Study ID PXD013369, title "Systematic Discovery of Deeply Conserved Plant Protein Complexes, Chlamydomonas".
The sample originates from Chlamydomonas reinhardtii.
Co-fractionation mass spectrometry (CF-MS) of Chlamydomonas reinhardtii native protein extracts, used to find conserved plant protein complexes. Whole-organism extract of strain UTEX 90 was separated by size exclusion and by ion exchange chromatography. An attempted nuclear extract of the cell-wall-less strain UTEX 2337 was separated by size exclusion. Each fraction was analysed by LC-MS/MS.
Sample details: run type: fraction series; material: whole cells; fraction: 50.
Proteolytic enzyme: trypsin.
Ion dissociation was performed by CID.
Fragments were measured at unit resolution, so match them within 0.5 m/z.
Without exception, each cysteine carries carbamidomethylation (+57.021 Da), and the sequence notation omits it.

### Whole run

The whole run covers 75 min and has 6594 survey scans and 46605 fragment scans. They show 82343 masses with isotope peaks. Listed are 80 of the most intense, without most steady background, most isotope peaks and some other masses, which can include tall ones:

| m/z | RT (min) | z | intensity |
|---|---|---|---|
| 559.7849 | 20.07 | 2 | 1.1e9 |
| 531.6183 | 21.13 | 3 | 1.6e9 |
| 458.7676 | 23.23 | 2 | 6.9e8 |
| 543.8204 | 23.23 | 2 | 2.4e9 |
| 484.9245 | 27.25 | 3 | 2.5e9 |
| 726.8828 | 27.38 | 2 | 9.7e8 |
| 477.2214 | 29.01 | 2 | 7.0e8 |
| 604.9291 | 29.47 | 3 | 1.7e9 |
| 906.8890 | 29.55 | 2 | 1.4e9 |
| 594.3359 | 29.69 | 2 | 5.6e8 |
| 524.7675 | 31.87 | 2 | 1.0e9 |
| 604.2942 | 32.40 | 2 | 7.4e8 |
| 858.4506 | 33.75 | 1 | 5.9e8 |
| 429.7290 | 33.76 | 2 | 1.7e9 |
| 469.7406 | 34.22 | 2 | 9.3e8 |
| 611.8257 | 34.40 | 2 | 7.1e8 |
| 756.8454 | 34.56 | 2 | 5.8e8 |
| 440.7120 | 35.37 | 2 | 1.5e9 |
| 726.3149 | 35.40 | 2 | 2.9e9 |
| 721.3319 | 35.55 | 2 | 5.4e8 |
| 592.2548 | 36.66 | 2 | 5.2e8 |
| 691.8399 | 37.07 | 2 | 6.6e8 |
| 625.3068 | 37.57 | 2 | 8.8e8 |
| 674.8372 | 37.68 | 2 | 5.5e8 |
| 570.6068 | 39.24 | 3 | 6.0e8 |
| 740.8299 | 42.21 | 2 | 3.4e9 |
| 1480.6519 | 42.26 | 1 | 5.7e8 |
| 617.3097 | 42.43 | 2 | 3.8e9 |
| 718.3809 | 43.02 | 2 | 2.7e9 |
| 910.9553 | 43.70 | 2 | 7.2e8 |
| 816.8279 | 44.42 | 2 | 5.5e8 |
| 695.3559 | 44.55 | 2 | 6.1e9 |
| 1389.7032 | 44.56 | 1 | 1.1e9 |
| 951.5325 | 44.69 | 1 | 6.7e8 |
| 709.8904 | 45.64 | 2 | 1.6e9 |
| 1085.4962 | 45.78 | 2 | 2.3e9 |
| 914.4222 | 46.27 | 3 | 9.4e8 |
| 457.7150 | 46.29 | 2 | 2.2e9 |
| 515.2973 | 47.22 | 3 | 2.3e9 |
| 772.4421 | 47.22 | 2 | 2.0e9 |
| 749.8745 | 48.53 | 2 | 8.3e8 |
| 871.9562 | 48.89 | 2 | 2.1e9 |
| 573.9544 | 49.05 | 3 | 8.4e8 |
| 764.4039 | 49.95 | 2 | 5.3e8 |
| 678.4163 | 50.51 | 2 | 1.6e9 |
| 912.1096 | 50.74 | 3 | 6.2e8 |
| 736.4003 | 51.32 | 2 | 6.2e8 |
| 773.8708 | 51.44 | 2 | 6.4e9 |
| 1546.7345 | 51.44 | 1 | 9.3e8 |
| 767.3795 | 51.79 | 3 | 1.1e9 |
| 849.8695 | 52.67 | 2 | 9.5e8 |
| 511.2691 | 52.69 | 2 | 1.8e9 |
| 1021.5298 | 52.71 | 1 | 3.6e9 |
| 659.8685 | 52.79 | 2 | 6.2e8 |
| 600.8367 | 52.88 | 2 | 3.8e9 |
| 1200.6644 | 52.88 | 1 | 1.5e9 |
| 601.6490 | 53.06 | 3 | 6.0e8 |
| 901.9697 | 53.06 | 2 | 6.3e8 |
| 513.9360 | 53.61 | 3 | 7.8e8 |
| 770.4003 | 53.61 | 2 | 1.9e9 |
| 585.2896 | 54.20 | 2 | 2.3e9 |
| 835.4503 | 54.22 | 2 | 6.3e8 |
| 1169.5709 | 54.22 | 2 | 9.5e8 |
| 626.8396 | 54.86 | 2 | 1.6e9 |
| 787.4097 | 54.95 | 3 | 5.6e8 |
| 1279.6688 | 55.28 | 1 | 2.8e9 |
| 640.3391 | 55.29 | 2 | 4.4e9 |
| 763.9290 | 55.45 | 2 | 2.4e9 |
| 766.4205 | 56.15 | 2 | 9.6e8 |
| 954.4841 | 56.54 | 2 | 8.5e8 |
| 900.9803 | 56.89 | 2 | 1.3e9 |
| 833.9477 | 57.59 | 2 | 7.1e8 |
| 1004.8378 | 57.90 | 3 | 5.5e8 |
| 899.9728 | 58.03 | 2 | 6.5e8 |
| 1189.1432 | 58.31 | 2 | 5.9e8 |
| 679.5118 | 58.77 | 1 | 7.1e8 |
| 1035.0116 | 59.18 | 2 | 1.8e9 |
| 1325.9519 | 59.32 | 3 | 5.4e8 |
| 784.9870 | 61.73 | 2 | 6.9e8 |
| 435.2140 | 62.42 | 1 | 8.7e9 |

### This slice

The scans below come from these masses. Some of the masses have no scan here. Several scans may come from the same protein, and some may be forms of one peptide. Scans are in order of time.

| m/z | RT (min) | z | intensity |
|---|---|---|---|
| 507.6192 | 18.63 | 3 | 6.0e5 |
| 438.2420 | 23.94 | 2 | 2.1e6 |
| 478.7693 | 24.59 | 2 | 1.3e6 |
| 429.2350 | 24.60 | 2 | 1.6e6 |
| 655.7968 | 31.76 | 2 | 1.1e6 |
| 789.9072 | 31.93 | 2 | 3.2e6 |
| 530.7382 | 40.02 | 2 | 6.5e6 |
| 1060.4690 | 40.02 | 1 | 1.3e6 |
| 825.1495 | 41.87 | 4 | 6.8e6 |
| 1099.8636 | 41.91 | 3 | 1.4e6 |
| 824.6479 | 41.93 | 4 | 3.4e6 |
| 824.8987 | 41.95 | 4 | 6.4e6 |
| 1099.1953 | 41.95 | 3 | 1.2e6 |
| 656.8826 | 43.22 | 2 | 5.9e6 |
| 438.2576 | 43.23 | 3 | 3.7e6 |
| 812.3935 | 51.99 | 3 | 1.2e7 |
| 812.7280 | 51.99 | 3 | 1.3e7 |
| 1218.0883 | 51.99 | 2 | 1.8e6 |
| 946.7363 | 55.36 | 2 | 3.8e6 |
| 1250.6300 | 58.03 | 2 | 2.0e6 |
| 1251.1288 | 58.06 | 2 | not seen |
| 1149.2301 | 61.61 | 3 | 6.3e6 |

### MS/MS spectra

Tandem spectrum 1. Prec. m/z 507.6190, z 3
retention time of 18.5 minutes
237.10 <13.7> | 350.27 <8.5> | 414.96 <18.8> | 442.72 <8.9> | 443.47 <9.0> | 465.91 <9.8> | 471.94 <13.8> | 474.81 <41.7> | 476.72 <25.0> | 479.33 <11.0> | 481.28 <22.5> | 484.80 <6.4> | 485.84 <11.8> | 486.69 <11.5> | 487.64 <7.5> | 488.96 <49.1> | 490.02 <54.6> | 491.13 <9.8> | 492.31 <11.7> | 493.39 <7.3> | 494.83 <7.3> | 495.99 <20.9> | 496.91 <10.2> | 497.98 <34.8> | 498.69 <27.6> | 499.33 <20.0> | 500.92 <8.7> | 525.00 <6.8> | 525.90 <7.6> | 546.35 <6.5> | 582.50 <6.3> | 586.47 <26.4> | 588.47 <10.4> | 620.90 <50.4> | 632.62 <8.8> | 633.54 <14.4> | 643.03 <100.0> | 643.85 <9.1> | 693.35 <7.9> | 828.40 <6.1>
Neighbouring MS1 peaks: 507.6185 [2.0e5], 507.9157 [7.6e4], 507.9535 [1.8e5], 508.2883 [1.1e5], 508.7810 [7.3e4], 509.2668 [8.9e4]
Peak assignments:
828.40 → y9
414.96 → y9 2+
479.33 → y10 2+ +E
586.47 → y12 2+ +TL
643.03 → y13 2+ +L
474.81 → y14 3+ +H
237.10 → b2 +VH
350.27 → b3 +L
693.35 → b6 +TLE
546.35 → b5-H2O
Ranked matches: {"VHLTLEPAKGGAAEK": "highly likely, 90%"}

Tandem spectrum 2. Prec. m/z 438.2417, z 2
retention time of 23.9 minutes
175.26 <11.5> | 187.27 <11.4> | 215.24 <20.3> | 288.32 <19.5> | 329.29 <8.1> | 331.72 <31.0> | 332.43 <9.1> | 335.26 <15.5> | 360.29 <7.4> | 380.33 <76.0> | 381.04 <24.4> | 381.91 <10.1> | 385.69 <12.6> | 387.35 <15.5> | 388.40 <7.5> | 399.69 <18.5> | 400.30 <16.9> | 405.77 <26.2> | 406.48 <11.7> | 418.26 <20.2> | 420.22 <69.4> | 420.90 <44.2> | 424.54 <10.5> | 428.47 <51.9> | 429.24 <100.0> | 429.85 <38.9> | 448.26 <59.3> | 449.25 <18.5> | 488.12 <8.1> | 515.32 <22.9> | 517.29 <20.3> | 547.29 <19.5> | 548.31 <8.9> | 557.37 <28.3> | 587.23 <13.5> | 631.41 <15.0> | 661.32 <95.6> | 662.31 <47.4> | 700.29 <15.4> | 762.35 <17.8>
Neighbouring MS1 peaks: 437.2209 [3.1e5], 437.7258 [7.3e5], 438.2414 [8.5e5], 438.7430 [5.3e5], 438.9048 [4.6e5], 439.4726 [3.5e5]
Peak assignments:
175.26 → y1 +R
335.26 → y2 +C
448.26 → y3 +L
547.29 → y4 +V
661.32 → y5 +N
762.35 → y6 +T
215.24 → b2 +IT
329.29 → b3 +N
187.27 → a2
429.24 → p-H2O 2+
449.25 → y3 isotope
548.31 → y4 isotope
662.31 → y5 isotope
Ranked matches: {"ITNVLCR": "almost certain, 99%"}

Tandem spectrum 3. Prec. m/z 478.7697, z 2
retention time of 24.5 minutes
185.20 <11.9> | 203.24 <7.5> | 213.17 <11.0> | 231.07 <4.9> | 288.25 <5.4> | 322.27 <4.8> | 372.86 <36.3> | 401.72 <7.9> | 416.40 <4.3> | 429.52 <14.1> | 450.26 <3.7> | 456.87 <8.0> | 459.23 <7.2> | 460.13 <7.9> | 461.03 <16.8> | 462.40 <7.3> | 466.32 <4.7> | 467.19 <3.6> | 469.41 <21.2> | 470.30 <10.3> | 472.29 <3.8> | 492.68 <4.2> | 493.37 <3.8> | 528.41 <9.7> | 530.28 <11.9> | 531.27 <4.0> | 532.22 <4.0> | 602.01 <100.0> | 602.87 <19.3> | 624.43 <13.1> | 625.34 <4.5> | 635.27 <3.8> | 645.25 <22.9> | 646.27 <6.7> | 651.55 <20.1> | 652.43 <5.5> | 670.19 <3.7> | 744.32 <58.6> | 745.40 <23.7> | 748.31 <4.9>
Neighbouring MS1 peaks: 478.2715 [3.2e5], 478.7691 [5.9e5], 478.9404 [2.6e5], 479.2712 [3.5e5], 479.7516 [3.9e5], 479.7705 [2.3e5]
Peak assignments:
322.27 → y2 +FR
459.23 → y3 +H
530.28 → y4 +A
645.25 → y5 +D
744.32 → y6 +V
372.86 → y6 2+
429.52 → y7 2+ +I
213.17 → b2 +VI
635.27 → b6
185.20 → a2
531.27 → y4 isotope
646.27 → y5 isotope
745.40 → y6 isotope
Ranked matches: {"VIVDAHFR": "almost certain, 99%"}

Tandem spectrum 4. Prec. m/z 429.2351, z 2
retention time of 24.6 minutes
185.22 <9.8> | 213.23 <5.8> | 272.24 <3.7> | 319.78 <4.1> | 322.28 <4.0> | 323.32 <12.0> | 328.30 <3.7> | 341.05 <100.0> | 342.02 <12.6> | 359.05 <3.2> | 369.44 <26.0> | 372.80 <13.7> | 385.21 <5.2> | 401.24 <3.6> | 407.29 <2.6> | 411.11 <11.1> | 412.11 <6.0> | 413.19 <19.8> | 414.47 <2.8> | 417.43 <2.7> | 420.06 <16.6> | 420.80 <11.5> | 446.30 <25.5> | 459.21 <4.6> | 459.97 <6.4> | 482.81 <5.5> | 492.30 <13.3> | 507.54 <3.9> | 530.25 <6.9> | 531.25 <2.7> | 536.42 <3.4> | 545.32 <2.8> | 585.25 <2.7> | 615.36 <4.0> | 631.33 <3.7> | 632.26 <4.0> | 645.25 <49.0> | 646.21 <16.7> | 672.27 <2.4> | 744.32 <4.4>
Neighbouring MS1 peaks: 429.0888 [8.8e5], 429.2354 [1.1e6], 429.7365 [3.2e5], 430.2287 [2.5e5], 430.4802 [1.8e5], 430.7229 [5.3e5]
Against scan 3, this peptide measures about 99.07 Da lighter. The two peak together, so the shorter may have broken off the longer in the ion source. Recurring here: that scan's y2, y3, y4, y5, y6 and y6 2+.
Peak assignments:
322.28 → y2 +FR
459.21 → y3 +H
530.25 → y4 +A
645.25 → y5 +D
323.32 → y5 2+
744.32 → y6 +V
372.80 → y6 2+
213.23 → b2 +IV
328.30 → b3 +D
185.22 → a2
420.06 → p-H2O 2+
531.25 → y4 isotope
646.21 → y5 isotope
Ranked matches: {"IVDAHFR": "almost certain, 99%"}

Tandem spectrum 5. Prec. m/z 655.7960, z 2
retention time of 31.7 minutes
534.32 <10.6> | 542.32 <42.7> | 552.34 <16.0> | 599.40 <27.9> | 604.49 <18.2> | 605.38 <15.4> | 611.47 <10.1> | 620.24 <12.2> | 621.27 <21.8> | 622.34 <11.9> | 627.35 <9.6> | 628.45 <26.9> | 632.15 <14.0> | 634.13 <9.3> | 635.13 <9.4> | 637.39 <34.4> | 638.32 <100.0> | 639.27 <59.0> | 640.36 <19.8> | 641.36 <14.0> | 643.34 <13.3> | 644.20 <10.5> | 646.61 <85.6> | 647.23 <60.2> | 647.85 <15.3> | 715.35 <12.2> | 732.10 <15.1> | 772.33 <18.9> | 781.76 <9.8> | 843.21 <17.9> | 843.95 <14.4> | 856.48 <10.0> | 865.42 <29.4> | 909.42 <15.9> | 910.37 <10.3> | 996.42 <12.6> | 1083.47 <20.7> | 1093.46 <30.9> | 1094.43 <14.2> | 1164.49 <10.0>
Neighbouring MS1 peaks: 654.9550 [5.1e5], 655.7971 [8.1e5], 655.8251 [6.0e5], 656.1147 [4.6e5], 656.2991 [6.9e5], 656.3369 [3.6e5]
Peak assignments:
641.36 → y5
772.33 → y6 +M
909.42 → y7 +H
996.42 → y8 +S
1083.47 → y9 +S
542.32 → y9 2+
599.40 → y10 2+ +N
1093.46 → b9
1164.49 → b10 +A
646.61 → p-H2O 2+
910.37 → y7 isotope
1094.43 → b9 isotope
Ranked matches: {"LNSSHMYMEAK": "almost certain, 99%"}

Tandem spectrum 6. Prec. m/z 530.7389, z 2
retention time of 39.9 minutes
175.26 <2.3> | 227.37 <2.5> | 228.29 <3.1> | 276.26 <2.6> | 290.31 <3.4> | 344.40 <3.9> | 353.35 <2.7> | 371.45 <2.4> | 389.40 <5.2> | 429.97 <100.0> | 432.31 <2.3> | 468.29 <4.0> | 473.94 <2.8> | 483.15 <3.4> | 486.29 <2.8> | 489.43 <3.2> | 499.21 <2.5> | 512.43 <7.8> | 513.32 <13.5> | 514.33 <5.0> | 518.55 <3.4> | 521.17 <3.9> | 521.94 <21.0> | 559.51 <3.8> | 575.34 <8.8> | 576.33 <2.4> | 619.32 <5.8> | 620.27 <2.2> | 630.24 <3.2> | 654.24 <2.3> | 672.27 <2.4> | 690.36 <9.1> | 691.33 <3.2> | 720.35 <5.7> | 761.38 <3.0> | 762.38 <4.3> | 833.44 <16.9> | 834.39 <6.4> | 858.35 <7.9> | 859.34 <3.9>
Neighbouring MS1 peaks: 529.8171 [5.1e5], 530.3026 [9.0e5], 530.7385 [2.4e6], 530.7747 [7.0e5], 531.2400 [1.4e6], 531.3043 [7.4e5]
Peak assignments:
290.31 → y2 +DR
389.40 → y3 +V
575.34 → y4 +W
690.36 → y5 +D
761.38 → y6 +A
429.97 → y7 2+ +P
486.29 → b5
468.29 → b5-H2O
654.24 → b6-H2O
521.94 → p-H2O 2+
576.33 → y4 isotope
691.33 → y5 isotope
Ranked matches: {"DSPADWVDR": "almost certain, 99%"}

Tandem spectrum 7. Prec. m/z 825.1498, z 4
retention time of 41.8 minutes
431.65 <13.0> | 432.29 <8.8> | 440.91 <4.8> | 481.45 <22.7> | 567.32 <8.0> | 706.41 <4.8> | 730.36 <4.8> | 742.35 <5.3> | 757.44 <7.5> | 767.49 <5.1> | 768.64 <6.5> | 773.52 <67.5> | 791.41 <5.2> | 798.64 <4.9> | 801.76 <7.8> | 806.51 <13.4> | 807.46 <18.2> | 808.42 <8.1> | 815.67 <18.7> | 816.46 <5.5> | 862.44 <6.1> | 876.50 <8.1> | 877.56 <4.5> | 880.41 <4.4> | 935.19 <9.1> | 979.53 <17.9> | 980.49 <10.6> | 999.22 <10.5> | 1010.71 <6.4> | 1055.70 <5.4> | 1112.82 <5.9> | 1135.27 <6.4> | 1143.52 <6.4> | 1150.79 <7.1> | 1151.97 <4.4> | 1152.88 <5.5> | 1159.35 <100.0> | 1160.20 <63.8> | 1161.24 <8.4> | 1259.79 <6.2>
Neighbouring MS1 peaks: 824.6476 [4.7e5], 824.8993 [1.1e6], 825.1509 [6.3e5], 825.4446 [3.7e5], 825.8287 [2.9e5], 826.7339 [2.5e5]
Peak assignments:
706.41 → y6
876.50 → y8 +GL
567.32 → y11 2+ +ASV
798.64 → y15 2+
1010.71 → y18 2+ +CYT
1159.35 → y21 2+ +PSI
773.52 → y21 3+
806.51 → y22 3+ +V
880.41 → b8
440.91 → b8 2+
979.53 → b9 +V
807.46 → b22 3+
862.44 → b8-H2O
877.56 → y8 isotope
980.49 → b9 isotope
Ranked matches: {"HGHVNYATVPSICYTHPEVASVGLTEEEAK picked at isotope +2": "highly likely, 90%"}

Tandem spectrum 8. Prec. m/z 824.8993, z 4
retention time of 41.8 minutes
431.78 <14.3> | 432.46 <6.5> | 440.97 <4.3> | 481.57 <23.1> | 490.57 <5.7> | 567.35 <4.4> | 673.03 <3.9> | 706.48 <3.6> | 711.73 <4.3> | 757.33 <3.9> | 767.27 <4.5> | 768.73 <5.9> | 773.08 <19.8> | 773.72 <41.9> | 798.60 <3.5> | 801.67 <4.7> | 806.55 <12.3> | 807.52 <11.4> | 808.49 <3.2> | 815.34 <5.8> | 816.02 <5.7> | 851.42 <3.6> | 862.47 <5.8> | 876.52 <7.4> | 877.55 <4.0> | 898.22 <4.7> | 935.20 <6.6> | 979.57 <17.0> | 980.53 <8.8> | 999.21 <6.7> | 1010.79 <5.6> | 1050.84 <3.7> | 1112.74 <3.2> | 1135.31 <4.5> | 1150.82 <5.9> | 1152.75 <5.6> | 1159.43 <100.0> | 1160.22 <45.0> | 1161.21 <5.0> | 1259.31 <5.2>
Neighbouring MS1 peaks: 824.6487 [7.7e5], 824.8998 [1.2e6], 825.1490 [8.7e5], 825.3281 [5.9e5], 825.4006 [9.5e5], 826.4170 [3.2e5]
Peak assignments:
706.48 → y6
876.52 → y8 +GL
567.35 → y11 2+ +ASV
798.60 → y15 2+
1010.79 → y18 2+ +CYT
1159.43 → y21 2+ +PSI
773.08 → y21 3+
806.55 → y22 3+ +V
1259.31 → y23 2+ +T
979.57 → b9
862.47 → b8-H2O
431.78 → b8-H2O 2+
877.55 → y8 isotope
980.53 → b9 isotope
Ranked matches: {"HGHVNYATVPSICYTHPEVASVGLTEEEAK picked at isotope +1": "highly likely, 90%"}

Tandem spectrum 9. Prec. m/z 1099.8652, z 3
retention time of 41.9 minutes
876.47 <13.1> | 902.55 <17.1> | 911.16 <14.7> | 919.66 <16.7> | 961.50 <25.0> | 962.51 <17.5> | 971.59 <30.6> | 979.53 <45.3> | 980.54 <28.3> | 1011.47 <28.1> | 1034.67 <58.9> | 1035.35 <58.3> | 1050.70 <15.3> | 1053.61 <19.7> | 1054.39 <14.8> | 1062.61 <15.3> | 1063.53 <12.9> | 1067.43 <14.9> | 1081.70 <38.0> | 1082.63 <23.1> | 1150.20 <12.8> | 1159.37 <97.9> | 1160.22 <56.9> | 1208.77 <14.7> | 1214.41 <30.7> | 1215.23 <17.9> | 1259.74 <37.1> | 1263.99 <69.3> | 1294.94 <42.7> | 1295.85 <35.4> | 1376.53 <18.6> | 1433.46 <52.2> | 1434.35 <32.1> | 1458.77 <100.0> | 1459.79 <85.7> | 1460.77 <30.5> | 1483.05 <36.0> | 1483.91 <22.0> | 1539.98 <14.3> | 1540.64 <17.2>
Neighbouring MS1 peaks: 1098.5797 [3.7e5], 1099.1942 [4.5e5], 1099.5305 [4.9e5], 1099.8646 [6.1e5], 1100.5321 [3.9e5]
Peak assignments:
876.47 → y8
1062.61 → y10 +SV
1458.77 → y14
1067.43 → y19 2+
1159.37 → y21 2+ +PS
1208.77 → y22 2+ +V
1294.94 → y24 2+ +AT
1376.53 → y25 2+ +Y
1433.46 → y26 2+ +N
1483.05 → y27 2+ +V
1034.67 → y28 3+ +H
1053.61 → y29 3+ +G
979.53 → b9
919.66 → b16 2+
1539.98 → b28 2+
1050.70 → b29 3+ +A
1150.20 → y21-H2O 2+
961.50 → b9-H2O
962.51 → b9-H2O isotope
980.54 → b9 isotope
1063.53 → y10 isotope
1459.79 → y14 isotope
Ranked matches: {"HGHVNYATVPSICYTHPEVASVGLTEEEAK picked at isotope +2": "highly likely, 90%"}

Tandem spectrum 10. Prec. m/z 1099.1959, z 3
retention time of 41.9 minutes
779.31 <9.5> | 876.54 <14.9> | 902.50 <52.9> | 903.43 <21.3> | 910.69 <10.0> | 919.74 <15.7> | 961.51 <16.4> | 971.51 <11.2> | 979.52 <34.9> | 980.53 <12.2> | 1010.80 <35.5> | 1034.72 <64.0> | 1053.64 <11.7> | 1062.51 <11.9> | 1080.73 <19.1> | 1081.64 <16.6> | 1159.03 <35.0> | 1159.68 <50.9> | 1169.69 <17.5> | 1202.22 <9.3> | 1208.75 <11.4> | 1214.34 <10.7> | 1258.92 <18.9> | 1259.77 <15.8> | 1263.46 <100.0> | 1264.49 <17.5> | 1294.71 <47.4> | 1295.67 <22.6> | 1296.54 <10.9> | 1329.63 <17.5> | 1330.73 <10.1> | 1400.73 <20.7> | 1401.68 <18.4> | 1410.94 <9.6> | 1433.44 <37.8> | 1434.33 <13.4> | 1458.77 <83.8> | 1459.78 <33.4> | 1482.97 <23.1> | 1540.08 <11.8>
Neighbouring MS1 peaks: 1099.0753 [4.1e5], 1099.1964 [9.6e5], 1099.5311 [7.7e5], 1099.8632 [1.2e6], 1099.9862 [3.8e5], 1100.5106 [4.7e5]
Peak assignments:
876.54 → y8
1062.51 → y10 +SV
1458.77 → y14
1010.80 → y18 2+
1159.03 → y21 2+ +PSI
1208.75 → y22 2+ +V
1294.71 → y24 2+ +AT
1433.44 → y26 2+ +NY
1482.97 → y27 2+ +V
1034.72 → y28 3+ +H
1053.64 → y29 3+ +G
779.31 → b7
979.52 → b9 +TV
919.74 → b16 2+
1410.94 → b26 2+
1540.08 → b28 2+ +EE
961.51 → b9-H2O
980.53 → b9 isotope
1459.78 → y14 isotope
Ranked matches: {"HGHVNYATVPSICYTHPEVASVGLTEEEAK": "highly likely, 90%"}

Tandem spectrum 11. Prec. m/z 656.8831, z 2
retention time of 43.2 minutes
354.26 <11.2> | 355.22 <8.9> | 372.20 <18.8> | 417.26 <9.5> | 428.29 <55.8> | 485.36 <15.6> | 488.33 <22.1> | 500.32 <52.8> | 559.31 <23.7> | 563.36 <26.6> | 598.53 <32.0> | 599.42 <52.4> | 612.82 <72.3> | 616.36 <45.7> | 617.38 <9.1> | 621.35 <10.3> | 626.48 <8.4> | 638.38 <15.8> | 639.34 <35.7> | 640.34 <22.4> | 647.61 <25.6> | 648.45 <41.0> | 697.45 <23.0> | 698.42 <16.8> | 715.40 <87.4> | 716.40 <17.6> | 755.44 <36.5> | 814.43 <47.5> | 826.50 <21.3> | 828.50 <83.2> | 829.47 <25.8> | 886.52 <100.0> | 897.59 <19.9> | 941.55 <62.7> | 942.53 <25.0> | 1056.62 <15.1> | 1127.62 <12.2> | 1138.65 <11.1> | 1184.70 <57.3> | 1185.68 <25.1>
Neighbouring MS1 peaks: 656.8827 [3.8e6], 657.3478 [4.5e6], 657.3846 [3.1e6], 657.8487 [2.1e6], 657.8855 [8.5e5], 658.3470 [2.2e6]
Peak assignments:
417.26 → y3 +LER
488.33 → y4 +A
616.36 → y5 +Q
715.40 → y6 +V
828.50 → y7 +L
941.55 → y8 +I
1056.62 → y9 +D
1127.62 → y10 +A
1184.70 → y11 +G
372.20 → b4
485.36 → b5 +I
697.45 → b7 +LV
1138.65 → b11
354.26 → b4-H2O
617.38 → y5 isotope
716.40 → y6 isotope
829.47 → y7 isotope
942.53 → y8 isotope
1185.68 → y11 isotope
Ranked matches: {"KGADILVQALER": "almost certain, 99%"}

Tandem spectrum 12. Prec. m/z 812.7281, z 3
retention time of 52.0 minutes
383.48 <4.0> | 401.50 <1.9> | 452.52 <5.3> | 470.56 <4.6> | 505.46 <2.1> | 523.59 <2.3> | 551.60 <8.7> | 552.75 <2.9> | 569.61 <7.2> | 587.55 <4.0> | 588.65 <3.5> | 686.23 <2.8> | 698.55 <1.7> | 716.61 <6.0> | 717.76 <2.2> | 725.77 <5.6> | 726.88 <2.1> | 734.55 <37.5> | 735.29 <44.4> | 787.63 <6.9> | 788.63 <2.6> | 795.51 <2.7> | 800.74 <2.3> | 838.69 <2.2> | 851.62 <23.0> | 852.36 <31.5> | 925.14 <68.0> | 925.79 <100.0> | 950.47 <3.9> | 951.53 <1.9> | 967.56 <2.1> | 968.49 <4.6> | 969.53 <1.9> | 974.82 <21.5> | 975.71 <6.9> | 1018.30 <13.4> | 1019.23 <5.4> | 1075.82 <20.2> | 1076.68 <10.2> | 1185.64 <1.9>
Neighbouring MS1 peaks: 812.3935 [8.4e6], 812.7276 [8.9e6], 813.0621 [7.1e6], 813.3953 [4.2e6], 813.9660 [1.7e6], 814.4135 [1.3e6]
Peak assignments:
838.69 → y7
686.23 → y13 2+
851.62 → y16 2+ +AYP
974.82 → y18 2+ +VF
1018.30 → y19 2+ +S
1075.82 → y20 2+ +D
401.50 → b4
587.55 → b6 +SV
968.49 → b9 +FAY
735.29 → b15 2+
383.48 → b4-H2O
470.56 → b5-H2O
569.61 → b6-H2O
716.61 → b7-H2O
787.63 → b8-H2O
734.55 → b7 or y14 2+
717.76 → b7-H2O isotope
788.63 → b8-H2O isotope
969.53 → b9 isotope
Ranked matches: {"EGVDSVFAYPGGASMEIHQALTR picked at isotope +1": "almost certain, 99%"}

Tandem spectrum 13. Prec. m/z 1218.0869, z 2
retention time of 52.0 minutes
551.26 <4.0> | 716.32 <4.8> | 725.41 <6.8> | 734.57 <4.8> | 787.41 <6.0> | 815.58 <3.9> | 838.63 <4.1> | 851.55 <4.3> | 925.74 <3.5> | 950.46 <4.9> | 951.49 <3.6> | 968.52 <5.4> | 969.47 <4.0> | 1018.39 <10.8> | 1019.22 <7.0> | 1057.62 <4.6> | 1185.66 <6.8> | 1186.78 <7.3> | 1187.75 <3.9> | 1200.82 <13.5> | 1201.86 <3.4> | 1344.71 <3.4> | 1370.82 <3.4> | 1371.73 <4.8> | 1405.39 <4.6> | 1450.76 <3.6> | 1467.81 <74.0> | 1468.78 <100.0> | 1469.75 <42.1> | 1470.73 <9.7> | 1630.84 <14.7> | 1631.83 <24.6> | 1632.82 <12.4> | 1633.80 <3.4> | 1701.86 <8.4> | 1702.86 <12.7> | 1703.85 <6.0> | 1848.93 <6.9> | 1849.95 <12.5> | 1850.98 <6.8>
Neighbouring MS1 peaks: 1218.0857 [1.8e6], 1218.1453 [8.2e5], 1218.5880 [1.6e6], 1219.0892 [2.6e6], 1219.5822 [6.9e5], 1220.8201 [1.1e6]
Peak assignments:
725.41 → y6
838.63 → y7 +I
1185.66 → y10 +SME
1370.82 → y13 +GGA
1467.81 → y14 +P
1630.84 → y15 +Y
1701.86 → y16 +A
851.55 → y16 2+
1848.93 → y17 +F
1018.39 → y19 2+ +SV
968.52 → b9
1468.78 → b15
716.32 → b7-H2O
787.41 → b8-H2O
950.46 → b9-H2O
969.47 → b9 isotope
1469.75 → b15 isotope
Ranked matches: {"EGVDSVFAYPGGASMEIHQALTR": "highly likely, 90%"}

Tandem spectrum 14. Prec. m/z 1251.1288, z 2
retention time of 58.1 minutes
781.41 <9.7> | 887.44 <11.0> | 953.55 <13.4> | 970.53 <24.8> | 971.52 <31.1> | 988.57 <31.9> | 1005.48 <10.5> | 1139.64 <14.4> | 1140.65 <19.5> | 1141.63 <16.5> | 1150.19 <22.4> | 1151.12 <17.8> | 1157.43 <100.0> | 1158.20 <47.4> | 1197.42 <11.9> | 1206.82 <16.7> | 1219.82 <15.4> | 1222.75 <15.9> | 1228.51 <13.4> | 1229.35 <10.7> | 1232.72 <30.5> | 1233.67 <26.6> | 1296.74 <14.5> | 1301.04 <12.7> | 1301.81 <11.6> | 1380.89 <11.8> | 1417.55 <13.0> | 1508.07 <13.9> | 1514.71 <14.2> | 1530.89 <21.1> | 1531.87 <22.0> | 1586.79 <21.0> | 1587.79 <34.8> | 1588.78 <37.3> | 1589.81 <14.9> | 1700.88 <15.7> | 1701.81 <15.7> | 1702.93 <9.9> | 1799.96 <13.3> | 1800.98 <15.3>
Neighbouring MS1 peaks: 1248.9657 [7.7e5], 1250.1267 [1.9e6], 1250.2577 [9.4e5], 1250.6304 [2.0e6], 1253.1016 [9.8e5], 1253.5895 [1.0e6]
Peak assignments:
970.53 → y8
1140.65 → y10 +GL
1530.89 → y14
1587.79 → y15 +G
1700.88 → y16 +I
1799.96 → y17 +V
1157.43 → y22 2+
1206.82 → y23 2+ +V
953.55 → y8-NH3
781.41 → b8-H2O
1141.63 → y10 isotope
1531.87 → y14 isotope
1588.78 → y15 isotope
1701.81 → y16 isotope
1800.98 → y17 isotope
Ranked matches: {"SVPGEMVVIGGGYIGLEMGSVYQ[+0.9840]R picked at isotope +2": "about even, 55%"}

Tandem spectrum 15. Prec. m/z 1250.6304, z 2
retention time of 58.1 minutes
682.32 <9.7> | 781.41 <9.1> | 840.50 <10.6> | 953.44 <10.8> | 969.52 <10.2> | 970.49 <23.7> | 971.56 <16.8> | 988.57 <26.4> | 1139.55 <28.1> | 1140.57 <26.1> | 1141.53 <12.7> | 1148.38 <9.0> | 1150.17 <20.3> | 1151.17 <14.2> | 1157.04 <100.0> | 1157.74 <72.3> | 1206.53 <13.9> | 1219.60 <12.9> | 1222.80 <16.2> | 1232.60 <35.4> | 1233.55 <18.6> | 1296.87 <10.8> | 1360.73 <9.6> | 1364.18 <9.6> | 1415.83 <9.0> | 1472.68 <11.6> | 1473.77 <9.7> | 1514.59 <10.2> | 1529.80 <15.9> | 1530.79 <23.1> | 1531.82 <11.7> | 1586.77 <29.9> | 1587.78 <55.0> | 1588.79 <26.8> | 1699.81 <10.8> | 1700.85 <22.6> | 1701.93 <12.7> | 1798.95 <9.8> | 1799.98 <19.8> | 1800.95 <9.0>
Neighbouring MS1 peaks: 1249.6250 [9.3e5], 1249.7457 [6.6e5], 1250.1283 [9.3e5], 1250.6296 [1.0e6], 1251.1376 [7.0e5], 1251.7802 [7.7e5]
Peak assignments:
840.50 → y7
1139.55 → y10 +GLE
1415.83 → y12 +YI
1472.68 → y13 +G
1586.77 → y15 +GG
1699.81 → y16 +I
1798.95 → y17 +V
1157.04 → y22 2+
682.32 → b7-H2O
781.41 → b8-H2O
969.52 → b10 or y8
1529.80 → b16 or y14
1473.77 → y13 isotope
Ranked matches: {"SVPGEMVVIGGGYIGLEMGSVYQR picked at isotope +2": "more likely than not, 75%", "SVPGEMVVIGGGYIGLEMGSVYQ[+0.9840]R picked at isotope +1": "less likely, 15%"}

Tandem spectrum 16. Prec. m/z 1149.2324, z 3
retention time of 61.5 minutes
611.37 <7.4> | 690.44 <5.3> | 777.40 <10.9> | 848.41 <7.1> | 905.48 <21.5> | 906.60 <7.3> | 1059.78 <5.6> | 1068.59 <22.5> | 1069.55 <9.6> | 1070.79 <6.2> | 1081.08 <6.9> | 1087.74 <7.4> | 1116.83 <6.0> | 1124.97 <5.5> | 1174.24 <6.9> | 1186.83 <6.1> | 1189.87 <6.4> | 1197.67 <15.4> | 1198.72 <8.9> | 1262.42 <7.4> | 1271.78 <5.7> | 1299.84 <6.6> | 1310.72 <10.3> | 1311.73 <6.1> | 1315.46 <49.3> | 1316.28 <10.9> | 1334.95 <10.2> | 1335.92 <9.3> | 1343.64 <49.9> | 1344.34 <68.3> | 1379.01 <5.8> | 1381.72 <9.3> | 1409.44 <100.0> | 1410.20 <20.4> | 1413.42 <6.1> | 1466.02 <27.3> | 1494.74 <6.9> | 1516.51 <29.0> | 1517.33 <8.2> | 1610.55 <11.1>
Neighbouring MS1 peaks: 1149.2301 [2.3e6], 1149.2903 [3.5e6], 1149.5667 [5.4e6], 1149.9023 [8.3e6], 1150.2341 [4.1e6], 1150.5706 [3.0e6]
Peak assignments:
690.44 → y6
777.40 → y7 +S
848.41 → y8 +A
905.48 → y9 +G
1068.59 → y10 +Y
1197.67 → y11 +E
1310.72 → y12 +L
1381.72 → y13 +A
1494.74 → y14 +L
1081.08 → y20 2+
1174.24 → y22 2+ +GE
1315.46 → y25 2+ +PNA
1343.64 → y26 2+ +G
1409.44 → y27 2+ +M
1466.02 → y28 2+ +I
1516.51 → y29 2+ +T
1610.55 → y31 2+ +GM
1189.87 → b23 2+
1299.84 → b25 2+ +YG
1379.01 → b27 2+ +AS
611.37 → b6-H2O
1059.78 → b21-H2O 2+
1413.42 → b28-H2O 2+
1334.95 → y26-H2O 2+ or b26 2+
906.60 → y9 isotope
1069.55 → y10 isotope
1198.72 → y11 isotope
1311.73 → y12 isotope
Ranked matches: {"LLGMTIMGPNAGEMIHEGVLALEYGASSEDIAR": "almost certain, 99%"}

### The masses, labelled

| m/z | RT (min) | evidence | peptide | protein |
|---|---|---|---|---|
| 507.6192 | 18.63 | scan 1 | VHLTLEPAKGGAAEK | Dihydrolipoyl dehydrogenase (A8J1T4) |
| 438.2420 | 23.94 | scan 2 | ITNVLCR | Acetolactate synthase (O22547) |
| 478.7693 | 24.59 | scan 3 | VIVDAHFR | Dihydrolipoyl dehydrogenase (A8J1T4) |
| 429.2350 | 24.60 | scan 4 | IVDAHFR | Dihydrolipoyl dehydrogenase (A8J1T4) |
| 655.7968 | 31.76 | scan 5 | LNSSHMYMEAK | Dihydrolipoyl dehydrogenase (A8J1T4) |
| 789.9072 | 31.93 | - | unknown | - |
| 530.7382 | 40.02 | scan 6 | DSPADWVDR | Acetolactate synthase (O22547) |
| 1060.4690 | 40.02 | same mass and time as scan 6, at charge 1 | DSPADWVDR | Acetolactate synthase (O22547) |
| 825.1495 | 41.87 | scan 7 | HGHVNYATVPSICYTHPEVASVGLTEEEAK picked at isotope +2 | Dihydrolipoyl dehydrogenase (A8J1T4) |
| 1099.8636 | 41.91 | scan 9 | HGHVNYATVPSICYTHPEVASVGLTEEEAK picked at isotope +2 | Dihydrolipoyl dehydrogenase (A8J1T4) |
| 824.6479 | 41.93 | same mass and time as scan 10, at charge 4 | HGHVNYATVPSICYTHPEVASVGLTEEEAK | Dihydrolipoyl dehydrogenase (A8J1T4) |
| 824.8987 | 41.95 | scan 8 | HGHVNYATVPSICYTHPEVASVGLTEEEAK picked at isotope +1 | Dihydrolipoyl dehydrogenase (A8J1T4) |
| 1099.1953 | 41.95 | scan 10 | HGHVNYATVPSICYTHPEVASVGLTEEEAK | Dihydrolipoyl dehydrogenase (A8J1T4) |
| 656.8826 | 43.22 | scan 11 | KGADILVQALER | Acetolactate synthase (O22547) |
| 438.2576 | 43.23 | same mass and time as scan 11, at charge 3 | KGADILVQALER | Acetolactate synthase (O22547) |
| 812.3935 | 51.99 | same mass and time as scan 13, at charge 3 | EGVDSVFAYPGGASMEIHQALTR | Acetolactate synthase (O22547) |
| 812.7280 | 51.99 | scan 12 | EGVDSVFAYPGGASMEIHQALTR picked at isotope +1 | Acetolactate synthase (O22547) |
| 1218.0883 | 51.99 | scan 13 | EGVDSVFAYPGGASMEIHQALTR | Acetolactate synthase (O22547) |
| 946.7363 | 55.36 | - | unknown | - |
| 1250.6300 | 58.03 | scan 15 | SVPGEMVVIGGGYIGLEMGSVYQR picked at isotope +2 (uncertain) | Dihydrolipoyl dehydrogenase (A8J1T4) |
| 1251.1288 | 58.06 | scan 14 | SVPGEMVVIGGGYIGLEMGSVYQ[+0.9840]R picked at isotope +2 (uncertain) | Dihydrolipoyl dehydrogenase (A8J1T4), if the peptide is right |
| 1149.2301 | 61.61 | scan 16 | LLGMTIMGPNAGEMIHEGVLALEYGASSEDIAR | Dihydrolipoyl dehydrogenase (A8J1T4) |

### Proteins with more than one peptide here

- Scans 1, 3, 4, 5, 7, 8, 9, 10, 15 and 16: 7 peptides of Dihydrolipoyl dehydrogenase (CHLRE_18g749847v5, A8J1T4). These scans cover residues 88-98, 206-229, 282-296, 330-337, 374-403 and 443-475 of its 502 residues. Scan 14 may belong here too.
- Scans 2, 6, 11, 12 and 13: 4 peptides of Acetolactate synthase (CHLRE_09g386758v5, O22547). These scans cover residues 84-92, 99-133 and 137-143 of its 683 residues.